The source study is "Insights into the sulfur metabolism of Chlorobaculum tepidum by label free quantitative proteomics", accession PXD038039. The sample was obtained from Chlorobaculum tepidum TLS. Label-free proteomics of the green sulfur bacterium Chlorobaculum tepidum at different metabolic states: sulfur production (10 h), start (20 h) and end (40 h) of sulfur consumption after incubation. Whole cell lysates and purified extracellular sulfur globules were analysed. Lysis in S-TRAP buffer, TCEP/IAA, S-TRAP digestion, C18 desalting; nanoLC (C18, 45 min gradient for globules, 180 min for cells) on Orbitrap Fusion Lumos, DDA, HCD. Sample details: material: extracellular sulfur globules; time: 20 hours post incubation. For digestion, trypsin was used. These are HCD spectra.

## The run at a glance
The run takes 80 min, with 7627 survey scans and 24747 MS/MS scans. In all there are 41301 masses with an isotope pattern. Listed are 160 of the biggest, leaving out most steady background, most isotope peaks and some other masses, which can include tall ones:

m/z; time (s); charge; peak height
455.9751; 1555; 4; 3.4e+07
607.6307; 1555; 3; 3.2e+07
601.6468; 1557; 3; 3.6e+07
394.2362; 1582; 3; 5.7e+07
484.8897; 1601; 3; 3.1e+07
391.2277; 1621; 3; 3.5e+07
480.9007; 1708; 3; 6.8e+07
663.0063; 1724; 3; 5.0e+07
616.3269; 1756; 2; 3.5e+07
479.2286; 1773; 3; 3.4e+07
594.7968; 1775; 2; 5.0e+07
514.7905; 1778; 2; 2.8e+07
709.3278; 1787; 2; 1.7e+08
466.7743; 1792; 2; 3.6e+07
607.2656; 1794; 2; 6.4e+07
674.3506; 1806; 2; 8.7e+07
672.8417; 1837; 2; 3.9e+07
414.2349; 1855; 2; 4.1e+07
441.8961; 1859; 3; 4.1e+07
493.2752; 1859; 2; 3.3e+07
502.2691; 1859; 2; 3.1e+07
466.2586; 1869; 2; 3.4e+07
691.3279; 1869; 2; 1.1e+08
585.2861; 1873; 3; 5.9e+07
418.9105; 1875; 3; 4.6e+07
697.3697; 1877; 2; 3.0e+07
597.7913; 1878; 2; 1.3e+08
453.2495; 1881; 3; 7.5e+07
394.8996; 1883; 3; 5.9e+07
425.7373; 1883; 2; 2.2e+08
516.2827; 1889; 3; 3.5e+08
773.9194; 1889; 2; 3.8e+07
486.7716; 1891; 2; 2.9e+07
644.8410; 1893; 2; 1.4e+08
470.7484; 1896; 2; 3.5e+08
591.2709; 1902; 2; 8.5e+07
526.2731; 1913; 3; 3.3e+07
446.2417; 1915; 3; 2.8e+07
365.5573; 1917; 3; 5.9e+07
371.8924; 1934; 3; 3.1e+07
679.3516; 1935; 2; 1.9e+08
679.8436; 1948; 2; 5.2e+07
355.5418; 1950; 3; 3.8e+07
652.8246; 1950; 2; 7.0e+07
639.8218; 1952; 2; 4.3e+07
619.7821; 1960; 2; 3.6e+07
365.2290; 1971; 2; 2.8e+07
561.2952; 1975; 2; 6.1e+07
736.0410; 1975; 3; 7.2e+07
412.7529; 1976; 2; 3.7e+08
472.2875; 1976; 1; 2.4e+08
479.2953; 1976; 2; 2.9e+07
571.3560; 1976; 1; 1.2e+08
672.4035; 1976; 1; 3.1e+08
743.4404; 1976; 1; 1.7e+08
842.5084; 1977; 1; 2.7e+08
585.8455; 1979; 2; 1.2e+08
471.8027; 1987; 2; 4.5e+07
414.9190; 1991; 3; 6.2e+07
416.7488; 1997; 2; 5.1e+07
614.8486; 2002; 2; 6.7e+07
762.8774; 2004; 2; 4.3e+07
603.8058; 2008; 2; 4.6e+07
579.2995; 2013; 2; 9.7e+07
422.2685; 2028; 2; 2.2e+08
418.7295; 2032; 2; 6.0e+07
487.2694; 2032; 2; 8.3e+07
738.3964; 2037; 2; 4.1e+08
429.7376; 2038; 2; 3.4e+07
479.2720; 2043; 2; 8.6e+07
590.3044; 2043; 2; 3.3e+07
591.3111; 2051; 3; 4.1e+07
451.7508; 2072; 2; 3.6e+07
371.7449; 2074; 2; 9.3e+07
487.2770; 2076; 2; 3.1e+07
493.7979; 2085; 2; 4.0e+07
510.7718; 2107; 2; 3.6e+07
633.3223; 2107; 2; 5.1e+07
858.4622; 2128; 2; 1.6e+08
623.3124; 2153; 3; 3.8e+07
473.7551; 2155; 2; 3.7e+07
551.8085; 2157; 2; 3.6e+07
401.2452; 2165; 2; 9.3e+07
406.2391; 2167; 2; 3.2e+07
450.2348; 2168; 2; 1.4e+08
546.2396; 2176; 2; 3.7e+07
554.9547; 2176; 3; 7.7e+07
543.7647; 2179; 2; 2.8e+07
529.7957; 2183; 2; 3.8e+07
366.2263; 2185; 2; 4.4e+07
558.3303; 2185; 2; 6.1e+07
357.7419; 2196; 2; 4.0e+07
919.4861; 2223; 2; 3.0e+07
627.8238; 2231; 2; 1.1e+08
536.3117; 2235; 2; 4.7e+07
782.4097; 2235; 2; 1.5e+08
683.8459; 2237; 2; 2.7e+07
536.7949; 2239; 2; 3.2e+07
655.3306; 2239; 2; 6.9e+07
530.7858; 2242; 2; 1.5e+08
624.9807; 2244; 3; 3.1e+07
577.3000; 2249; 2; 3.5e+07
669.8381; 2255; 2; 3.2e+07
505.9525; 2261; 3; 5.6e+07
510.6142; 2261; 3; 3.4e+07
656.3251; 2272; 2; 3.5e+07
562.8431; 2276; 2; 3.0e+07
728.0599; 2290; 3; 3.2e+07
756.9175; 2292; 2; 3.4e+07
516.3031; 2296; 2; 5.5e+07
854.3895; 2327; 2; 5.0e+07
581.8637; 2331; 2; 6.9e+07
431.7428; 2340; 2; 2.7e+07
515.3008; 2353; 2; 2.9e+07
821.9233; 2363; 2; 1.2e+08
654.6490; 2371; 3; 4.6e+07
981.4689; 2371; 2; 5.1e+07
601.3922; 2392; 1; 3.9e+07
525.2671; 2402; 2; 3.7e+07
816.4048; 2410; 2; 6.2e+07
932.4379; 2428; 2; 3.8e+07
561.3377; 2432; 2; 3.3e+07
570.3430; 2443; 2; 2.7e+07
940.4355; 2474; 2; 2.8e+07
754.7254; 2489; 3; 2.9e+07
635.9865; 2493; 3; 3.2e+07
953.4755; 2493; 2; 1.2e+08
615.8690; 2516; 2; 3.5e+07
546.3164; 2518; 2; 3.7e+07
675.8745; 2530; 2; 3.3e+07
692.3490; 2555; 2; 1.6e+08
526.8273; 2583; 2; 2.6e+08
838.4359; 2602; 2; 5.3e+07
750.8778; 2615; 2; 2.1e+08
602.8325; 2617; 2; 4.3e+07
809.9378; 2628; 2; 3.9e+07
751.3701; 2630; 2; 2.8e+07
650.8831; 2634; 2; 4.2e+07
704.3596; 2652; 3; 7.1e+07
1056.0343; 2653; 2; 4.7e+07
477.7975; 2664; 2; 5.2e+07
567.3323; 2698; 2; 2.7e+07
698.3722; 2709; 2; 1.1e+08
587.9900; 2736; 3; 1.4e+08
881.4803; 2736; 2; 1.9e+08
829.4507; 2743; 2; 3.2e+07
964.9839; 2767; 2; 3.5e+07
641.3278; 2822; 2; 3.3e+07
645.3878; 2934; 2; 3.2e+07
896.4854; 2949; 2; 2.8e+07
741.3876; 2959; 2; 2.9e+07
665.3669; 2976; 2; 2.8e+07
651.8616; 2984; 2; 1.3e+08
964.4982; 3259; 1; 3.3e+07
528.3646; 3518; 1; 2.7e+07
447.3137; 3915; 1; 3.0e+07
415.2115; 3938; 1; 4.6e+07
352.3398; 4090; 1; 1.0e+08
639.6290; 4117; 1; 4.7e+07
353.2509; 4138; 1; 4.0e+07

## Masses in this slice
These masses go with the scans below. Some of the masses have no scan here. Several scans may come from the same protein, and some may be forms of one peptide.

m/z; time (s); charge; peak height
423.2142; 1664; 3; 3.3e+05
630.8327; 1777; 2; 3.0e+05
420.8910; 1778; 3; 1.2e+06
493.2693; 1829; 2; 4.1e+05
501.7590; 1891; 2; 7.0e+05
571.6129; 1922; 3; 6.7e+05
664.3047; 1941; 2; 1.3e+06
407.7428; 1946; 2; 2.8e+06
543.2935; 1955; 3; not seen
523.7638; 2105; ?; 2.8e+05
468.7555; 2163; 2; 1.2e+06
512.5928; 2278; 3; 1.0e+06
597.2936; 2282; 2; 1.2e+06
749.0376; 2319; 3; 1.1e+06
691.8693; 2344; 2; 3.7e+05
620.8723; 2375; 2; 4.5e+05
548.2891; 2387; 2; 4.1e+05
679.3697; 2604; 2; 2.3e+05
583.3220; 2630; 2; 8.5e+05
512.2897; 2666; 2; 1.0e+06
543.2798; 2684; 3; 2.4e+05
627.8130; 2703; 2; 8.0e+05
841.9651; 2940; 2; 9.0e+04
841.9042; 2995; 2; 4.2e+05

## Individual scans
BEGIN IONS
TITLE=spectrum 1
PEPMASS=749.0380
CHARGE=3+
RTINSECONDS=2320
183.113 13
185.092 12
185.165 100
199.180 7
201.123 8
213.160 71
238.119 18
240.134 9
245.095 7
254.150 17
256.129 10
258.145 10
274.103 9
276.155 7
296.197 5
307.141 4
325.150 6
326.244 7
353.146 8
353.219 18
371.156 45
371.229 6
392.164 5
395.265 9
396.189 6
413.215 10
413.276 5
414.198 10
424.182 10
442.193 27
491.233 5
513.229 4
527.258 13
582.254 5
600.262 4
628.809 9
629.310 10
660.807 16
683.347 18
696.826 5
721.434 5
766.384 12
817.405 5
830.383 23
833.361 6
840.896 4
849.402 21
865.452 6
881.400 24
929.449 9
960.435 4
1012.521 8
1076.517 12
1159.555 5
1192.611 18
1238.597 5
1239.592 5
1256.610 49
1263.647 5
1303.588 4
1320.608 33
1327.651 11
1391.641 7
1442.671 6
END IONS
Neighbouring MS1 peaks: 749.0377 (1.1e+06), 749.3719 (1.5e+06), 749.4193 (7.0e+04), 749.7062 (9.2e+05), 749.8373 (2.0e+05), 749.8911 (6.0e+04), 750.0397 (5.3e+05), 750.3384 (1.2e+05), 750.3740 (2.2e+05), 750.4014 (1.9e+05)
Peaks accounted for:
- 1327.651: b13
Top hit: INEDTEAALAALDALPFEEGR 60%; alternatively IDTGDLGGGLKAFASGSTSYAEK 5%
The fragments do not clearly separate these candidates.

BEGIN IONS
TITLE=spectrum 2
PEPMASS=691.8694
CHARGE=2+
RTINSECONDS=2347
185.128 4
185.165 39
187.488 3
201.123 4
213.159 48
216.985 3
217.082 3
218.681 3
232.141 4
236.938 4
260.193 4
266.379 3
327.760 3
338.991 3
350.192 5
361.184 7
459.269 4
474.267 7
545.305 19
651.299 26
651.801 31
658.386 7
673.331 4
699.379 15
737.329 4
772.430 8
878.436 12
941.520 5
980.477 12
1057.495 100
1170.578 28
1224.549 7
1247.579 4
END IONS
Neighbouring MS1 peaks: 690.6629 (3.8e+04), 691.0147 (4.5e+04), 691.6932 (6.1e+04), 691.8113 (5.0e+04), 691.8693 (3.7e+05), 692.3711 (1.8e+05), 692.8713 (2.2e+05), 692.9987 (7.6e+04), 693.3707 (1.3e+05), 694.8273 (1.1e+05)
Peaks accounted for: no assignments
Top hit: no reliable match

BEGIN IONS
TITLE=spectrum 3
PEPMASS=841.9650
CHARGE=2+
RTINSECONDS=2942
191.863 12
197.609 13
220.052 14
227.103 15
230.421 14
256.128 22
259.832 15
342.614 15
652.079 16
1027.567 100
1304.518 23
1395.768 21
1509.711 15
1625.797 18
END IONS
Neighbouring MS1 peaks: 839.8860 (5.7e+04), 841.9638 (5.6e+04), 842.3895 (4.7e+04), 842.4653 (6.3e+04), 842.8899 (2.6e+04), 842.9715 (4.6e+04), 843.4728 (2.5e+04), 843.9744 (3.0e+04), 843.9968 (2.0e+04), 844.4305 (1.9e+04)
Peaks accounted for:
- 1027.567: y9
- 1395.768: y13
- 256.128: int PAS
Top hit: STVPASIPVLQWAASR 60%

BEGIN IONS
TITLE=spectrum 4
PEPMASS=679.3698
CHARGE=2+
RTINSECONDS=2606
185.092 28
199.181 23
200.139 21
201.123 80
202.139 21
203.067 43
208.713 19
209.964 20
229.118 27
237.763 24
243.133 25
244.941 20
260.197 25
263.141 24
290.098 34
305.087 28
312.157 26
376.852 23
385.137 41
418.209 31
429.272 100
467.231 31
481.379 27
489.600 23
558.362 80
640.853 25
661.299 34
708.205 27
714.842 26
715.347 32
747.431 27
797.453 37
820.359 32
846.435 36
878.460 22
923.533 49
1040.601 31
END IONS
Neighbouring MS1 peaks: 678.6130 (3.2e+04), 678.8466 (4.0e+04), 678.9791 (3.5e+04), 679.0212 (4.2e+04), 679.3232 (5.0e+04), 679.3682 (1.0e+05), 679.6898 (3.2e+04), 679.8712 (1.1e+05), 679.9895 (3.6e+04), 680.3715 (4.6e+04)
Peaks accounted for: no assignments
Top hit: unassigned

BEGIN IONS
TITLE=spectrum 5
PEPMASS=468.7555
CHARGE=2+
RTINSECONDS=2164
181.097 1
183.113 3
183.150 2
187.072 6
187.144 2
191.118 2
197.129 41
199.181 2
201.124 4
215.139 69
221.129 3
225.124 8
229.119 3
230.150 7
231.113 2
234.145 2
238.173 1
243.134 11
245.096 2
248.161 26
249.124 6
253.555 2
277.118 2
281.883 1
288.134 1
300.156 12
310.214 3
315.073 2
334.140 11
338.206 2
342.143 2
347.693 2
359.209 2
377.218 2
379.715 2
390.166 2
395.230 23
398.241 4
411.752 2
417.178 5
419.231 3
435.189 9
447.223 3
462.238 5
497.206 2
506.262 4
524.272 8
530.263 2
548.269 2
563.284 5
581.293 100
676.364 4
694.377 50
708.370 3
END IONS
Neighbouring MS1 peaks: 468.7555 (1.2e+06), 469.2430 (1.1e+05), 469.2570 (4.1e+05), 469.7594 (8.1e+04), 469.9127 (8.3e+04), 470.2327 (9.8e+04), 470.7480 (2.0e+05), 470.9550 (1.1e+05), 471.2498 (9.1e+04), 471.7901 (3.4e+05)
Peaks accounted for:
- 248.161: y2
- 395.230: y3
- 524.272: y4
- 581.293: y5
- 694.377: y6
- 347.693: y6++
- 243.134: b2
- 230.150: y2-H2O
- 377.218: y3-H2O
- 506.262: y4-H2O
- 563.284: y5-H2O
- 676.364: y6-H2O
- 225.124: b2-H2O
- 338.206: b3-H2O
- 215.139: a2
- 187.072: int GE
- 221.129: int FT-CO
- 231.113: int FT-H2O
- 249.124: int FT
- 277.118: int EF
- 300.156: int IGE
- 334.140: int GEF
- 435.189: int GEFT
- 447.223: int IGEF
Top hit: EIIGEFTK 99%

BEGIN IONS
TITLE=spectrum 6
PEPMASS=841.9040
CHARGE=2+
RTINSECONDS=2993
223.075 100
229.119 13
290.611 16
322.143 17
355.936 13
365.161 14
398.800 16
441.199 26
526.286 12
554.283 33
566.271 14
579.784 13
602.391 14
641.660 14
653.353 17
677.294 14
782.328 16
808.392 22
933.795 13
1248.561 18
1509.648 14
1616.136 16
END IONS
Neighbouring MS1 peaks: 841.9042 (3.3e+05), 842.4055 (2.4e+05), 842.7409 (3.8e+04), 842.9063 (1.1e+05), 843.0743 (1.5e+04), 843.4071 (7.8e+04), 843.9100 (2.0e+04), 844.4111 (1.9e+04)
Peaks accounted for:
- 223.075: y2
- 322.143: y3
- 566.271: b5
- 808.392: b7
- 677.294: b6-H2O
- 229.119: int VE
- 441.199: int PDVE
- 554.283: int PDVEL
- 653.353: int PDVELV
Top hit: LFM[+15.9949]GTELPDVELVGM[+15.9949] 90%

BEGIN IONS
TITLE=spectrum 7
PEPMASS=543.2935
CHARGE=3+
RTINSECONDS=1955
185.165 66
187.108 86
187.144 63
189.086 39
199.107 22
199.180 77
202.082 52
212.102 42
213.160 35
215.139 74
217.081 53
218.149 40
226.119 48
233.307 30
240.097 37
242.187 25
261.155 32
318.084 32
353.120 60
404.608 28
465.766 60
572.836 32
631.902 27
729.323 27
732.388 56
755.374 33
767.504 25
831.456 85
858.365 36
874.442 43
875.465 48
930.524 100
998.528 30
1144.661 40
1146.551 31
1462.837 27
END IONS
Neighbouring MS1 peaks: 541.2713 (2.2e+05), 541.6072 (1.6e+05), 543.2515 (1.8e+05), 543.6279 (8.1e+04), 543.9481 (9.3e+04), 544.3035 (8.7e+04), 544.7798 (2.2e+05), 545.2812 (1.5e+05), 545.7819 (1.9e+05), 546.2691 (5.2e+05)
Peaks accounted for: no assignments
Top hit: unknown

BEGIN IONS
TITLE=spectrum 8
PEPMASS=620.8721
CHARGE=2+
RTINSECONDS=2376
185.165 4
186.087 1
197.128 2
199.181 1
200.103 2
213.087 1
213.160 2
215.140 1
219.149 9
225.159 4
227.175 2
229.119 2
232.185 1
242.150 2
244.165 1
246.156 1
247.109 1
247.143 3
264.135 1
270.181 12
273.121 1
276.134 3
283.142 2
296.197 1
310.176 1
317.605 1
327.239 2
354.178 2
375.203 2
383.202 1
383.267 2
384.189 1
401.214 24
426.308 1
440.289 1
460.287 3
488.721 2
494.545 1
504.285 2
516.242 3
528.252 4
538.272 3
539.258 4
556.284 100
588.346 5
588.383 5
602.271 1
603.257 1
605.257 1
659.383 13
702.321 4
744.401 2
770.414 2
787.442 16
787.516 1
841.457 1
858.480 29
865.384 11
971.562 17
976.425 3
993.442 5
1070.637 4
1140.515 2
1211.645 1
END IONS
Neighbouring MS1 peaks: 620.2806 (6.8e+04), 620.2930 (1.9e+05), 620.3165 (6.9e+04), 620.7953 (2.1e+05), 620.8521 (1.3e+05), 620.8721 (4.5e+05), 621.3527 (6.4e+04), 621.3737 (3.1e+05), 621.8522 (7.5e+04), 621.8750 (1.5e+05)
Peaks accounted for:
- 246.156: y2
- 460.287: y4
- 588.346: y5
- 659.383: y6
- 787.442: y7
- 858.480: y8
- 971.562: y9
- 1070.637: y10
- 270.181: b3
- 383.267: b4
- 770.414: y7-NH3
- 841.457: y8-NH3
Top hit: GLVLAQAQTLAR 99%
Probable co-eluting peptide: VFQYWDPER, charge 2, m/z 620.29; its peaks: b2 247.143, b3 375.203, y3 401.214, y4 516.242, y5 702.321, y6 865.384, y7 993.442, y8 1140.515

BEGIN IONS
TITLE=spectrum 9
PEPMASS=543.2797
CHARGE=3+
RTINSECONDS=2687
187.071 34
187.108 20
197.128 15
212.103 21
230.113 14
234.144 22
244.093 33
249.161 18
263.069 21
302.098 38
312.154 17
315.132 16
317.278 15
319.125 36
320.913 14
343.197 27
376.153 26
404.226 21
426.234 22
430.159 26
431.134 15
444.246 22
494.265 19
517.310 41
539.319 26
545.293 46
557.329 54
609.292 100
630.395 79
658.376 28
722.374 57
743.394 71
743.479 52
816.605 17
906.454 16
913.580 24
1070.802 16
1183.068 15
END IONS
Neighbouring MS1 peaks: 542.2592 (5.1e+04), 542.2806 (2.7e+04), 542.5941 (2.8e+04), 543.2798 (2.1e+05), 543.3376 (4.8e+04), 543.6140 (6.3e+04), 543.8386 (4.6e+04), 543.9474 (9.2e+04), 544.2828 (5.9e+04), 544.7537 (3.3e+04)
Peaks accounted for:
- 234.144: y2
- 494.265: y4
- 609.292: y5
- 722.374: y6
- 343.197: b3
- 444.246: b4
- 557.329: b5
- 743.394: b7
- 906.454: b8
- 545.293: y5-CH4SO
- 658.376: y6-CH4SO
- 426.234: b4-H2O
- 539.319: b5-H2O
- 376.153: int LDM[+15.9949]
Top hit: KDVTIADYLDM[+15.9949]ISK 99%

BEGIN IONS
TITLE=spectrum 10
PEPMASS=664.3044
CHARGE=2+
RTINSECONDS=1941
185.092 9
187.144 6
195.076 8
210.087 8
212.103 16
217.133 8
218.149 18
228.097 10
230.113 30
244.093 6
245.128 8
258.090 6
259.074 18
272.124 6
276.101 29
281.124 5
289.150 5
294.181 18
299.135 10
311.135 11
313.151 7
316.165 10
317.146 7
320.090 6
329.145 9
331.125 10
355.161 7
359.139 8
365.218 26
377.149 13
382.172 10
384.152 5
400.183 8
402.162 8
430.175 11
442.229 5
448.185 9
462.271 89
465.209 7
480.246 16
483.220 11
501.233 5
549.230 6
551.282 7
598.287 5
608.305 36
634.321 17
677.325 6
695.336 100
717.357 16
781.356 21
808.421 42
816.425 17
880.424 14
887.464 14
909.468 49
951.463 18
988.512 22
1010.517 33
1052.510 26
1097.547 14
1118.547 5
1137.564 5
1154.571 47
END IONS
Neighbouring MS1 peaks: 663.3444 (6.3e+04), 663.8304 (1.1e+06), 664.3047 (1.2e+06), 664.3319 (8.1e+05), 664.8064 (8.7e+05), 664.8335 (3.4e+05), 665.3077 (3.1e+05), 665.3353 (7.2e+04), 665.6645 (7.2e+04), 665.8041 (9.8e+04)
Peaks accounted for:
- 218.149: y2
- 365.218: y3
- 462.271: y4
- 634.321: y6
- 781.356: y7
- 880.424: y8
- 951.463: y9
- 1052.510: y10
- 276.101: b2
- 377.149: b3
- 448.185: b4
- 717.357: y7-CH4SO
- 382.172: y7-H2O++
- 816.425: y8-CH4SO
- 887.464: y9-CH4SO
- 988.512: y10-CH4SO
- 212.103: b2-CH4SO
- 258.090: b2-H2O
- 259.074: b2-NH3
- 313.151: b3-CH4SO
- 359.139: b3-H2O
- 430.175: b4-H2O
- 316.165: int PFA
- 320.090: int M[+15.9949]GD
Top hit: M[+15.9949]QTAVM[+15.9949]GDPFAK 99%
Probable co-eluting peptide: TAGSTTISGADAFK, charge 2, m/z 663.83; its peaks: b3 230.113, y2 294.181, b4 317.146, y4 480.246, y5 551.282, y6 608.305, y7 695.336, y8 808.421, y9 909.468, y10 1010.517, y11 1097.547, y12 1154.571

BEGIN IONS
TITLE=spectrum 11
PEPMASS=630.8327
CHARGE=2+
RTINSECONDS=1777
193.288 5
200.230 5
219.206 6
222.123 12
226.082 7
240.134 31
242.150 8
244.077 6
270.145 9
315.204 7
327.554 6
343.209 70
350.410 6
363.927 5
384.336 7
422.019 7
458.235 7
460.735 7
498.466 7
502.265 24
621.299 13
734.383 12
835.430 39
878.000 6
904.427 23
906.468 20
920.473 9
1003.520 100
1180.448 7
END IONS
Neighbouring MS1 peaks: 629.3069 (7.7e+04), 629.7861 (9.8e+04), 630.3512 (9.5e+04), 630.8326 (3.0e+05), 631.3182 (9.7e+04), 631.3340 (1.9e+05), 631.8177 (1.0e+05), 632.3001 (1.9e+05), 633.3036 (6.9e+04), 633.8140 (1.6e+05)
Peaks accounted for:
- 343.209: y3
- 458.235: y4
- 621.299: y5
- 734.383: y6
- 835.430: y7
- 906.468: y8
- 1003.520: y9
- 502.265: y9++
- 240.134: b2-H2O
- 270.145: int PAT
Top hit: EKPATLYDPAR 99%

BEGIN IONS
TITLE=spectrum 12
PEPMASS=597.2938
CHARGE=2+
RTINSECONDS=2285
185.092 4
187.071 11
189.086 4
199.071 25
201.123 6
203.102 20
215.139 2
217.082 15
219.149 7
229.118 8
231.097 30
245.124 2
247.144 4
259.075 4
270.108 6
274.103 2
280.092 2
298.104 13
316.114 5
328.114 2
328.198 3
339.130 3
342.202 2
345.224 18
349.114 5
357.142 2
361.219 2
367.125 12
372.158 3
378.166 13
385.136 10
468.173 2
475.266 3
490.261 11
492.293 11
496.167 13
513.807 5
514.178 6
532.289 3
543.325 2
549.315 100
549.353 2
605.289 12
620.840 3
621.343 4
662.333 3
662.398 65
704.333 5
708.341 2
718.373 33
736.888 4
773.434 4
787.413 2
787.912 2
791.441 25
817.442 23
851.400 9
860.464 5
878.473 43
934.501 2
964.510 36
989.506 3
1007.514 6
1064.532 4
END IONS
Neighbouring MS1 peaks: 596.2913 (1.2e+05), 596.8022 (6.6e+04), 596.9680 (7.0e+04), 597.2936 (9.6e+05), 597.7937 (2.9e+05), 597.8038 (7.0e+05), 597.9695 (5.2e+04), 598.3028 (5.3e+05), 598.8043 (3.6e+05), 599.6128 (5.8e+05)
Peaks accounted for:
- 345.224: y3
- 492.293: y4
- 549.315: y5
- 662.398: y6
- 791.441: y7
- 878.473: y8
- 1007.514: y9
- 1064.532: y10
- 187.071: b2
- 316.114: b3
- 328.198: y3-NH3
- 475.266: y4-NH3
- 532.289: y5-NH3
- 773.434: y7-H2O
- 860.464: y8-H2O
- 989.506: y9-H2O
- 298.104: b3-H2O
- 385.136: b4-H2O
- 514.178: b5-H2O
- 189.086: int ES-CO
- 199.071: int ES-H2O
- 217.082: int ES
- 274.103: int GES
Top hit: EGESEIGFGIR 99%
Probable co-eluting peptide: TEFVIDEVSR, charge 2, m/z 597.80; its peaks: b2 231.097, y3 361.219, b3 378.166, y4 490.261, y5 605.289, y6 718.373, y7 817.442, y8 964.510

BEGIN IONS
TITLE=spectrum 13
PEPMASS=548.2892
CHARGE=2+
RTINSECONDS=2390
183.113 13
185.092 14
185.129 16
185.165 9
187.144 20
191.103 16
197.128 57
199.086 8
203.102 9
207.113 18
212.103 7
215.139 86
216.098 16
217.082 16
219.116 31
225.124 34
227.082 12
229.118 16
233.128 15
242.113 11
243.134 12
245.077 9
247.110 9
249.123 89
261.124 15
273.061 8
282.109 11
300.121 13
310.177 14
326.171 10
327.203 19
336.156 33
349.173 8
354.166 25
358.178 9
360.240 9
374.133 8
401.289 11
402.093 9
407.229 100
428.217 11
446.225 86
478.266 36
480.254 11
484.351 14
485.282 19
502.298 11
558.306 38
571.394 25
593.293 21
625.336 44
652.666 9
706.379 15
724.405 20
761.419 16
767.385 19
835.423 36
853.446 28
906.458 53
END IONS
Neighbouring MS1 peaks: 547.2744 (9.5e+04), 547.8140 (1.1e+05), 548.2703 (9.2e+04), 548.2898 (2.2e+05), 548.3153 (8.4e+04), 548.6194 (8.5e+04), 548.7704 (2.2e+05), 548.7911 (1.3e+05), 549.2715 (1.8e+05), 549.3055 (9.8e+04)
Peaks accounted for:
- 310.177: y2
- 407.229: y3
- 478.266: y4
- 625.336: y5
- 724.405: y6
- 853.446: y7
- 243.134: b2
- 225.124: b2-H2O
- 354.166: b3-H2O
- 215.139: a2
Top hit: EIEVFAPYK 99%

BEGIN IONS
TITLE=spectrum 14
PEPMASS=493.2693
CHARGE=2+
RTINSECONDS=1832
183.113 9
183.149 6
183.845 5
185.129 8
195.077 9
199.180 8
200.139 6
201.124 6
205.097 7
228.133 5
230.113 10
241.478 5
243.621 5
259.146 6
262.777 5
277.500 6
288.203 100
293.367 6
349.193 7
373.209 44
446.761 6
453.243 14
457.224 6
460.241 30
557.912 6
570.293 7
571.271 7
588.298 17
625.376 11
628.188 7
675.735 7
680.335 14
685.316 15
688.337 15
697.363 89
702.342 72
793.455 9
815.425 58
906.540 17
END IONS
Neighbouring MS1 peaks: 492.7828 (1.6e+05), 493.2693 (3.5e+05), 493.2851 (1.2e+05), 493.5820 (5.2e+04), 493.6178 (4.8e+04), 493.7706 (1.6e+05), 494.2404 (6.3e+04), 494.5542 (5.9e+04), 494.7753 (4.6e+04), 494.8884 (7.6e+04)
Peaks accounted for:
- 373.209: y3
- 460.241: y4
- 588.298: y5
- 702.342: y6
- 815.425: y7
- 570.293: y5-H2O
- 571.271: y5-NH3
- 685.316: y6-NH3
Top hit: GLLNQSPEK 99%

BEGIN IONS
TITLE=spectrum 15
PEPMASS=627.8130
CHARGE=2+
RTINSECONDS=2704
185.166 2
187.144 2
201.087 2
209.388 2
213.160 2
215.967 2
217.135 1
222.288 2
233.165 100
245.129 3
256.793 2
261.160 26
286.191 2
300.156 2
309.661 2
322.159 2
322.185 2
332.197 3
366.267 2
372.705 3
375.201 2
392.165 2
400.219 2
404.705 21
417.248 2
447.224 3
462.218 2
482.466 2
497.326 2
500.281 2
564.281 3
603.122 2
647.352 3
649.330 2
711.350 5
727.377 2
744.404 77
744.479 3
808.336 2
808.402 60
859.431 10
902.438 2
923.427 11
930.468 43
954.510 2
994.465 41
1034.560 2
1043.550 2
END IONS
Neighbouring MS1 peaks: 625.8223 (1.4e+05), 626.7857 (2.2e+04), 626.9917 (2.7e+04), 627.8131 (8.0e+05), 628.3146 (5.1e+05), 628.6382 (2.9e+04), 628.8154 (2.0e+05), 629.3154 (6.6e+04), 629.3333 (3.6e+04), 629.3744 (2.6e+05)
Peaks accounted for:
- 417.248: y3
- 564.281: y4
- 711.350: y5
- 808.402: y6
- 404.705: y6++
- 923.427: y7
- 462.218: y7++
- 994.465: y8
- 261.160: b2
- 332.197: b3
- 447.224: b4
- 400.219: y3-NH3
- 500.281: y4-CH4SO
- 647.352: y5-CH4SO
- 744.404: y6-CH4SO
- 372.705: y6-CH4SO++
- 859.431: y7-CH4SO
- 930.468: y8-CH4SO
- 1043.550: y9-CH4SO
- 233.165: a2
- 217.135: int PF-CO
- 245.129: int PF
- 300.156: int IAD
- 392.165: int PFM[+15.9949]
Top hit: FIADPFM[+15.9949]IER 99%

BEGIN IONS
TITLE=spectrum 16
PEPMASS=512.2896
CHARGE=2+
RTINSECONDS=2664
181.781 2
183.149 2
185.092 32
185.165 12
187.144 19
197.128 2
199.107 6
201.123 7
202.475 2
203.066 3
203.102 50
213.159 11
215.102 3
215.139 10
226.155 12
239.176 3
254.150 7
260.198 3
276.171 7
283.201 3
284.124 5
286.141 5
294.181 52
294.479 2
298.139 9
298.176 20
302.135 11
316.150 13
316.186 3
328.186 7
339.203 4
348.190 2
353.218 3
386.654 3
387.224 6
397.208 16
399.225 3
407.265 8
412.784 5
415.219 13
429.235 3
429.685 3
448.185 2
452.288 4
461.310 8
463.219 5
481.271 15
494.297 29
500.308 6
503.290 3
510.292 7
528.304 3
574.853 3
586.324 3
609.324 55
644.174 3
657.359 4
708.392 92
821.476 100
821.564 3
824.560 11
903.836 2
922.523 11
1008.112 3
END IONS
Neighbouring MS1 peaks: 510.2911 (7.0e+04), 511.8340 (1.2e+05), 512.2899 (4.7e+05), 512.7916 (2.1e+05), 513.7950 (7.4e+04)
Peaks accounted for:
- 294.181: y2
- 407.265: y3
- 494.297: y4
- 609.324: y5
- 708.392: y6
- 821.476: y7
- 922.523: y8
- 203.102: b2
- 316.186: b3
- 276.171: y2-H2O
- 185.092: b2-H2O
- 298.176: b3-H2O
- 185.165: int LV-CO
- 187.144: int TL-CO
- 197.128: int TL-H2O
- 201.123: int SI
- 203.066: int DS
- 213.159: int LV
- 215.102: int VD
- 215.139: int TL
- 284.124: int VDS-H2O
- 298.139: int DSI-H2O
- 302.135: int VDS
- 316.150: int DSI
- 328.186: int LVD
- 348.190: int SIF
- 415.219: int LVDS
- 429.235: int TLVD
- 463.219: int DSIF
Top hit: TTLVDSIFK 99%

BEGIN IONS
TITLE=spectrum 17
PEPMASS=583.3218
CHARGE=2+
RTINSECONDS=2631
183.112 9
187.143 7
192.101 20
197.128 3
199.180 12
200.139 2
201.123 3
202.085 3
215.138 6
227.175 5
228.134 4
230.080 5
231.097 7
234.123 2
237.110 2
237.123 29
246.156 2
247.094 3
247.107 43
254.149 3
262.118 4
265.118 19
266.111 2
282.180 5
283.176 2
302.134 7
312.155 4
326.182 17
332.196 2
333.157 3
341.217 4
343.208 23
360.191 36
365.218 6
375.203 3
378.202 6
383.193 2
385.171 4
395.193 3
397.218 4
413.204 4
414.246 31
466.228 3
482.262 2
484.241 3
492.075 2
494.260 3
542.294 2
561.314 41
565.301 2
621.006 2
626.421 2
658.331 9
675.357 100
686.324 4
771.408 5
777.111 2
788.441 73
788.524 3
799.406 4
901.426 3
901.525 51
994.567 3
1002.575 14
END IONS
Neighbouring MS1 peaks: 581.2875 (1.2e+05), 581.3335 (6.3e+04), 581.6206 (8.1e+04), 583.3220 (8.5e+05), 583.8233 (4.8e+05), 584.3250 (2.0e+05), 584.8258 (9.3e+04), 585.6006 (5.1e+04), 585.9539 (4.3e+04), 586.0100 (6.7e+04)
Peaks accounted for:
- 246.156: y2
- 343.208: y3
- 414.246: y4
- 561.314: y5
- 675.357: y6
- 788.441: y7
- 901.525: y8
- 1002.575: y9
- 265.118: b2
- 378.202: b3
- 326.182: y3-NH3
- 397.218: y4-NH3
- 658.331: y6-NH3
- 771.408: y7-NH3
- 247.107: b2-H2O
- 360.191: b3-H2O
- 237.123: a2
- 187.143: int TL-CO
- 197.128: int TL-H2O
- 199.180: int LL-CO
- 200.139: int LN-CO
- 215.138: int TL
- 227.175: int LL
- 228.134: int LN
- 234.123: int NF-CO
- 262.118: int NF
- 333.157: int NFA
- 341.217: int LLN
- 375.203: int LNF
Top hit: YTLLNFAPAR 99%

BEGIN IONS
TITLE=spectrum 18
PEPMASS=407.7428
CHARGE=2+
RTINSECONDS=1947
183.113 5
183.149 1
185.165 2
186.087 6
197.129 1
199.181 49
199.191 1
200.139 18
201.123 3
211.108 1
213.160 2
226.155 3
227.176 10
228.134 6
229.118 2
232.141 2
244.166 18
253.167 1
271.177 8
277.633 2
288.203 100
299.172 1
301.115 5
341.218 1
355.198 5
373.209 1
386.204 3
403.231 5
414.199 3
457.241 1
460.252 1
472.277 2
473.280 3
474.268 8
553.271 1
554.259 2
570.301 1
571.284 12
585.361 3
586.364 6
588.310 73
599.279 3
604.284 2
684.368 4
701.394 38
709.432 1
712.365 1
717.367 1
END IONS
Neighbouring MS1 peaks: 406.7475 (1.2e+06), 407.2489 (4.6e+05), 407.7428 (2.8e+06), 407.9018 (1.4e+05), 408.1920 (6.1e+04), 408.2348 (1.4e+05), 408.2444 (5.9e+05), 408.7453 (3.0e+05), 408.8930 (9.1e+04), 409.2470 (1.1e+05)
Peaks accounted for:
- 288.203: y2
- 403.231: y3
- 474.268: y4
- 588.310: y5
- 701.394: y6
- 227.176: b2
- 341.218: b3
- 271.177: y2-NH3
- 386.204: y3-NH3
- 457.241: y4-NH3
- 570.301: y5-H2O
- 571.284: y5-NH3
- 684.368: y6-NH3
- 199.181: a2
- 186.087: int NA
- 200.139: int LN-CO
- 201.123: int DL-CO
- 228.134: int LN
- 229.118: int DL
- 299.172: int LNA
- 301.115: int NAD
- 414.199: int LNAD
Top hit: ILNADLR 99%

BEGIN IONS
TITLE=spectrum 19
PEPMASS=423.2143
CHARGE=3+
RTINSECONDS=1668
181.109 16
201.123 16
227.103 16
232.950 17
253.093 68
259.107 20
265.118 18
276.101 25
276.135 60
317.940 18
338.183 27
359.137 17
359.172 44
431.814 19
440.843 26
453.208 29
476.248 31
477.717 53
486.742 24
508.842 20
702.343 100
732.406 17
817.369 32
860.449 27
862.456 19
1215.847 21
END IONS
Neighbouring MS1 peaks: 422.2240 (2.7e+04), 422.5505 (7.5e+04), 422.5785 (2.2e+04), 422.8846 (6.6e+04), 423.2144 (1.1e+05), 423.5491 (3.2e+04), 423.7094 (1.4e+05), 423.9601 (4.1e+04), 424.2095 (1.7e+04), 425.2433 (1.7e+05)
Peaks accounted for:
- 476.248: y4
- 702.343: y6
- 817.369: y7
- 477.717: y8++
- 201.123: b2
- 338.183: int SLH
- 453.208: int SLHD
Top hit: LSLHDPENQSK 99%

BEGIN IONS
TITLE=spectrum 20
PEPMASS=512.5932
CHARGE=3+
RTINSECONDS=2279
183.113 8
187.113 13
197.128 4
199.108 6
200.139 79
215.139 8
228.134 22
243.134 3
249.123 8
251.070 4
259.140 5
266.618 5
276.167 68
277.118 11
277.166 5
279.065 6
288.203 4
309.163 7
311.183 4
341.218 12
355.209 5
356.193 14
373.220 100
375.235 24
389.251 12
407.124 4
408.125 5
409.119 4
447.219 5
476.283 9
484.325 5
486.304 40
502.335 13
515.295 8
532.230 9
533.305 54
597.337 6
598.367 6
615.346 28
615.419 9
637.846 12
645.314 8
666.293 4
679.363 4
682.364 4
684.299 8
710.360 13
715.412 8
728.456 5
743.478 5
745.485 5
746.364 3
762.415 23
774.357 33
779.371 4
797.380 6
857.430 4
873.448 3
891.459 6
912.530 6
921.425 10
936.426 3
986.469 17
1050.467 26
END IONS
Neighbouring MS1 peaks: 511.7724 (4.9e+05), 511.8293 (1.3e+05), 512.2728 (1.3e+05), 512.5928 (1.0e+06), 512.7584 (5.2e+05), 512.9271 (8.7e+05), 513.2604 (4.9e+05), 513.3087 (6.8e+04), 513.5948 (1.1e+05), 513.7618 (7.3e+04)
Peaks accounted for:
- 276.167: y2
- 373.220: y3
- 187.113: y3++
- 486.304: y4
- 615.346: y5
- 762.415: y6
- 891.459: y7
- 637.846: y10++
- 532.230: b5
- 266.618: b5++
- 645.314: b6
- 774.357: b7
- 921.425: b8
- 1050.467: b9
- 259.140: y2-NH3
- 355.209: y3-H2O
- 356.193: y3-NH3
- 597.337: y5-H2O
- 873.448: y7-H2O
- 710.360: b7-CH4SO
- 857.430: b8-CH4SO
- 986.469: b9-CH4SO
- 746.364: a7
- 199.108: int PT
- 215.139: int LE-CO
- 243.134: int LE
- 249.123: int EF-CO
- 277.118: int EF
Top hit: GGM[+15.9949]NRLEFEIPTR 99%

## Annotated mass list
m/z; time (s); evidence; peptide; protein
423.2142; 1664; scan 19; LSLHDPENQSK; thrS
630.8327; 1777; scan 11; EKPATLYDPAR; Isoprenyl synthetase (Q8KFR6)
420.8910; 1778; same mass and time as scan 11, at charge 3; EKPATLYDPAR; Isoprenyl synthetase (Q8KFR6)
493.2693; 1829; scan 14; GLLNQSPEK; murI
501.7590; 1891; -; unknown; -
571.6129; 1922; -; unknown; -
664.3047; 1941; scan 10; M[+15.9949]QTAVM[+15.9949]GDPFAK; Aldehyde dehydrogenase family protein (Q8KC53)
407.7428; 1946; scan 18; ILNADLR; typA
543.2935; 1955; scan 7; unknown; -
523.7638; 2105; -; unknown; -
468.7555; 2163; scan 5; EIIGEFTK; Aldehyde dehydrogenase family protein (Q8KC53)
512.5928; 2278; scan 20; GGM[+15.9949]NRLEFEIPTR; typA
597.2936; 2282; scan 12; EGESEIGFGIR; Toluene transport protein, putative (Q8KAD3)
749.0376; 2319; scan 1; INEDTEAALAALDALPFEEGR (uncertain); Isoprenyl synthetase (Q8KFR6), if the peptide is right
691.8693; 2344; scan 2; unknown; -
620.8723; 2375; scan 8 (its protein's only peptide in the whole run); GLVLAQAQTLAR; Thiamine-phosphate pyrophosphorylase, putative (Q8KD80) (rests on one peptide)
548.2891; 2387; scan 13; EIEVFAPYK; Glycosyltransferase (Q8KFI2)
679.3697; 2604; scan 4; unknown; -
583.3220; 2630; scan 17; YTLLNFAPAR; Glycosyltransferase (Q8KFI2)
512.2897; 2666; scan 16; TTLVDSIFK; typA
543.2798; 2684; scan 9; KDVTIADYLDM[+15.9949]ISK; Isoprenyl synthetase (Q8KFR6)
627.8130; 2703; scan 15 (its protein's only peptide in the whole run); FIADPFM[+15.9949]IER; Glucosamine inositolphosphorylceramide transferase 1 N-terminal domain-containing protein (Q8KFV1) (rests on one peptide)
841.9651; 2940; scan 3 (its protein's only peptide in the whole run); STVPASIPVLQWAASR (uncertain); IrrE N-terminal-like domain-containing protein (Q8KAB3), if the peptide is right (rests on one peptide)
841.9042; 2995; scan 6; LFM[+15.9949]GTELPDVELVGM[+15.9949]; murI

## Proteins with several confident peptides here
- Scans 5 and 10: 2 peptides of Aldehyde dehydrogenase family protein (CT1573, Q8KC53). These scans cover residues 276-283 and 289-300 of its 457 residues.
- Scans 6 and 14: 2 peptides of Glutamate racemase (murI, Q8KFN8). These scans cover residues 230-238 and 258-272 of its 272 residues.
- Scans 9 and 11: 2 peptides of Isoprenyl synthetase (CT0256, Q8KFR6). These scans cover residues 32-42 and 164-177 of its 332 residues. Scan 1 may belong here too.
- Scans 13 and 17: 2 peptides of Glycosyltransferase (CT0344, Q8KFI2). These scans cover residues 125-133 and 219-228 of its 428 residues.
- Scans 16, 18 and 20: 3 peptides of Large ribosomal subunit assembly factor BipA (typA, Q8KCJ5). These scans cover residues 21-29, 436-448 and 592-598 of its 609 residues.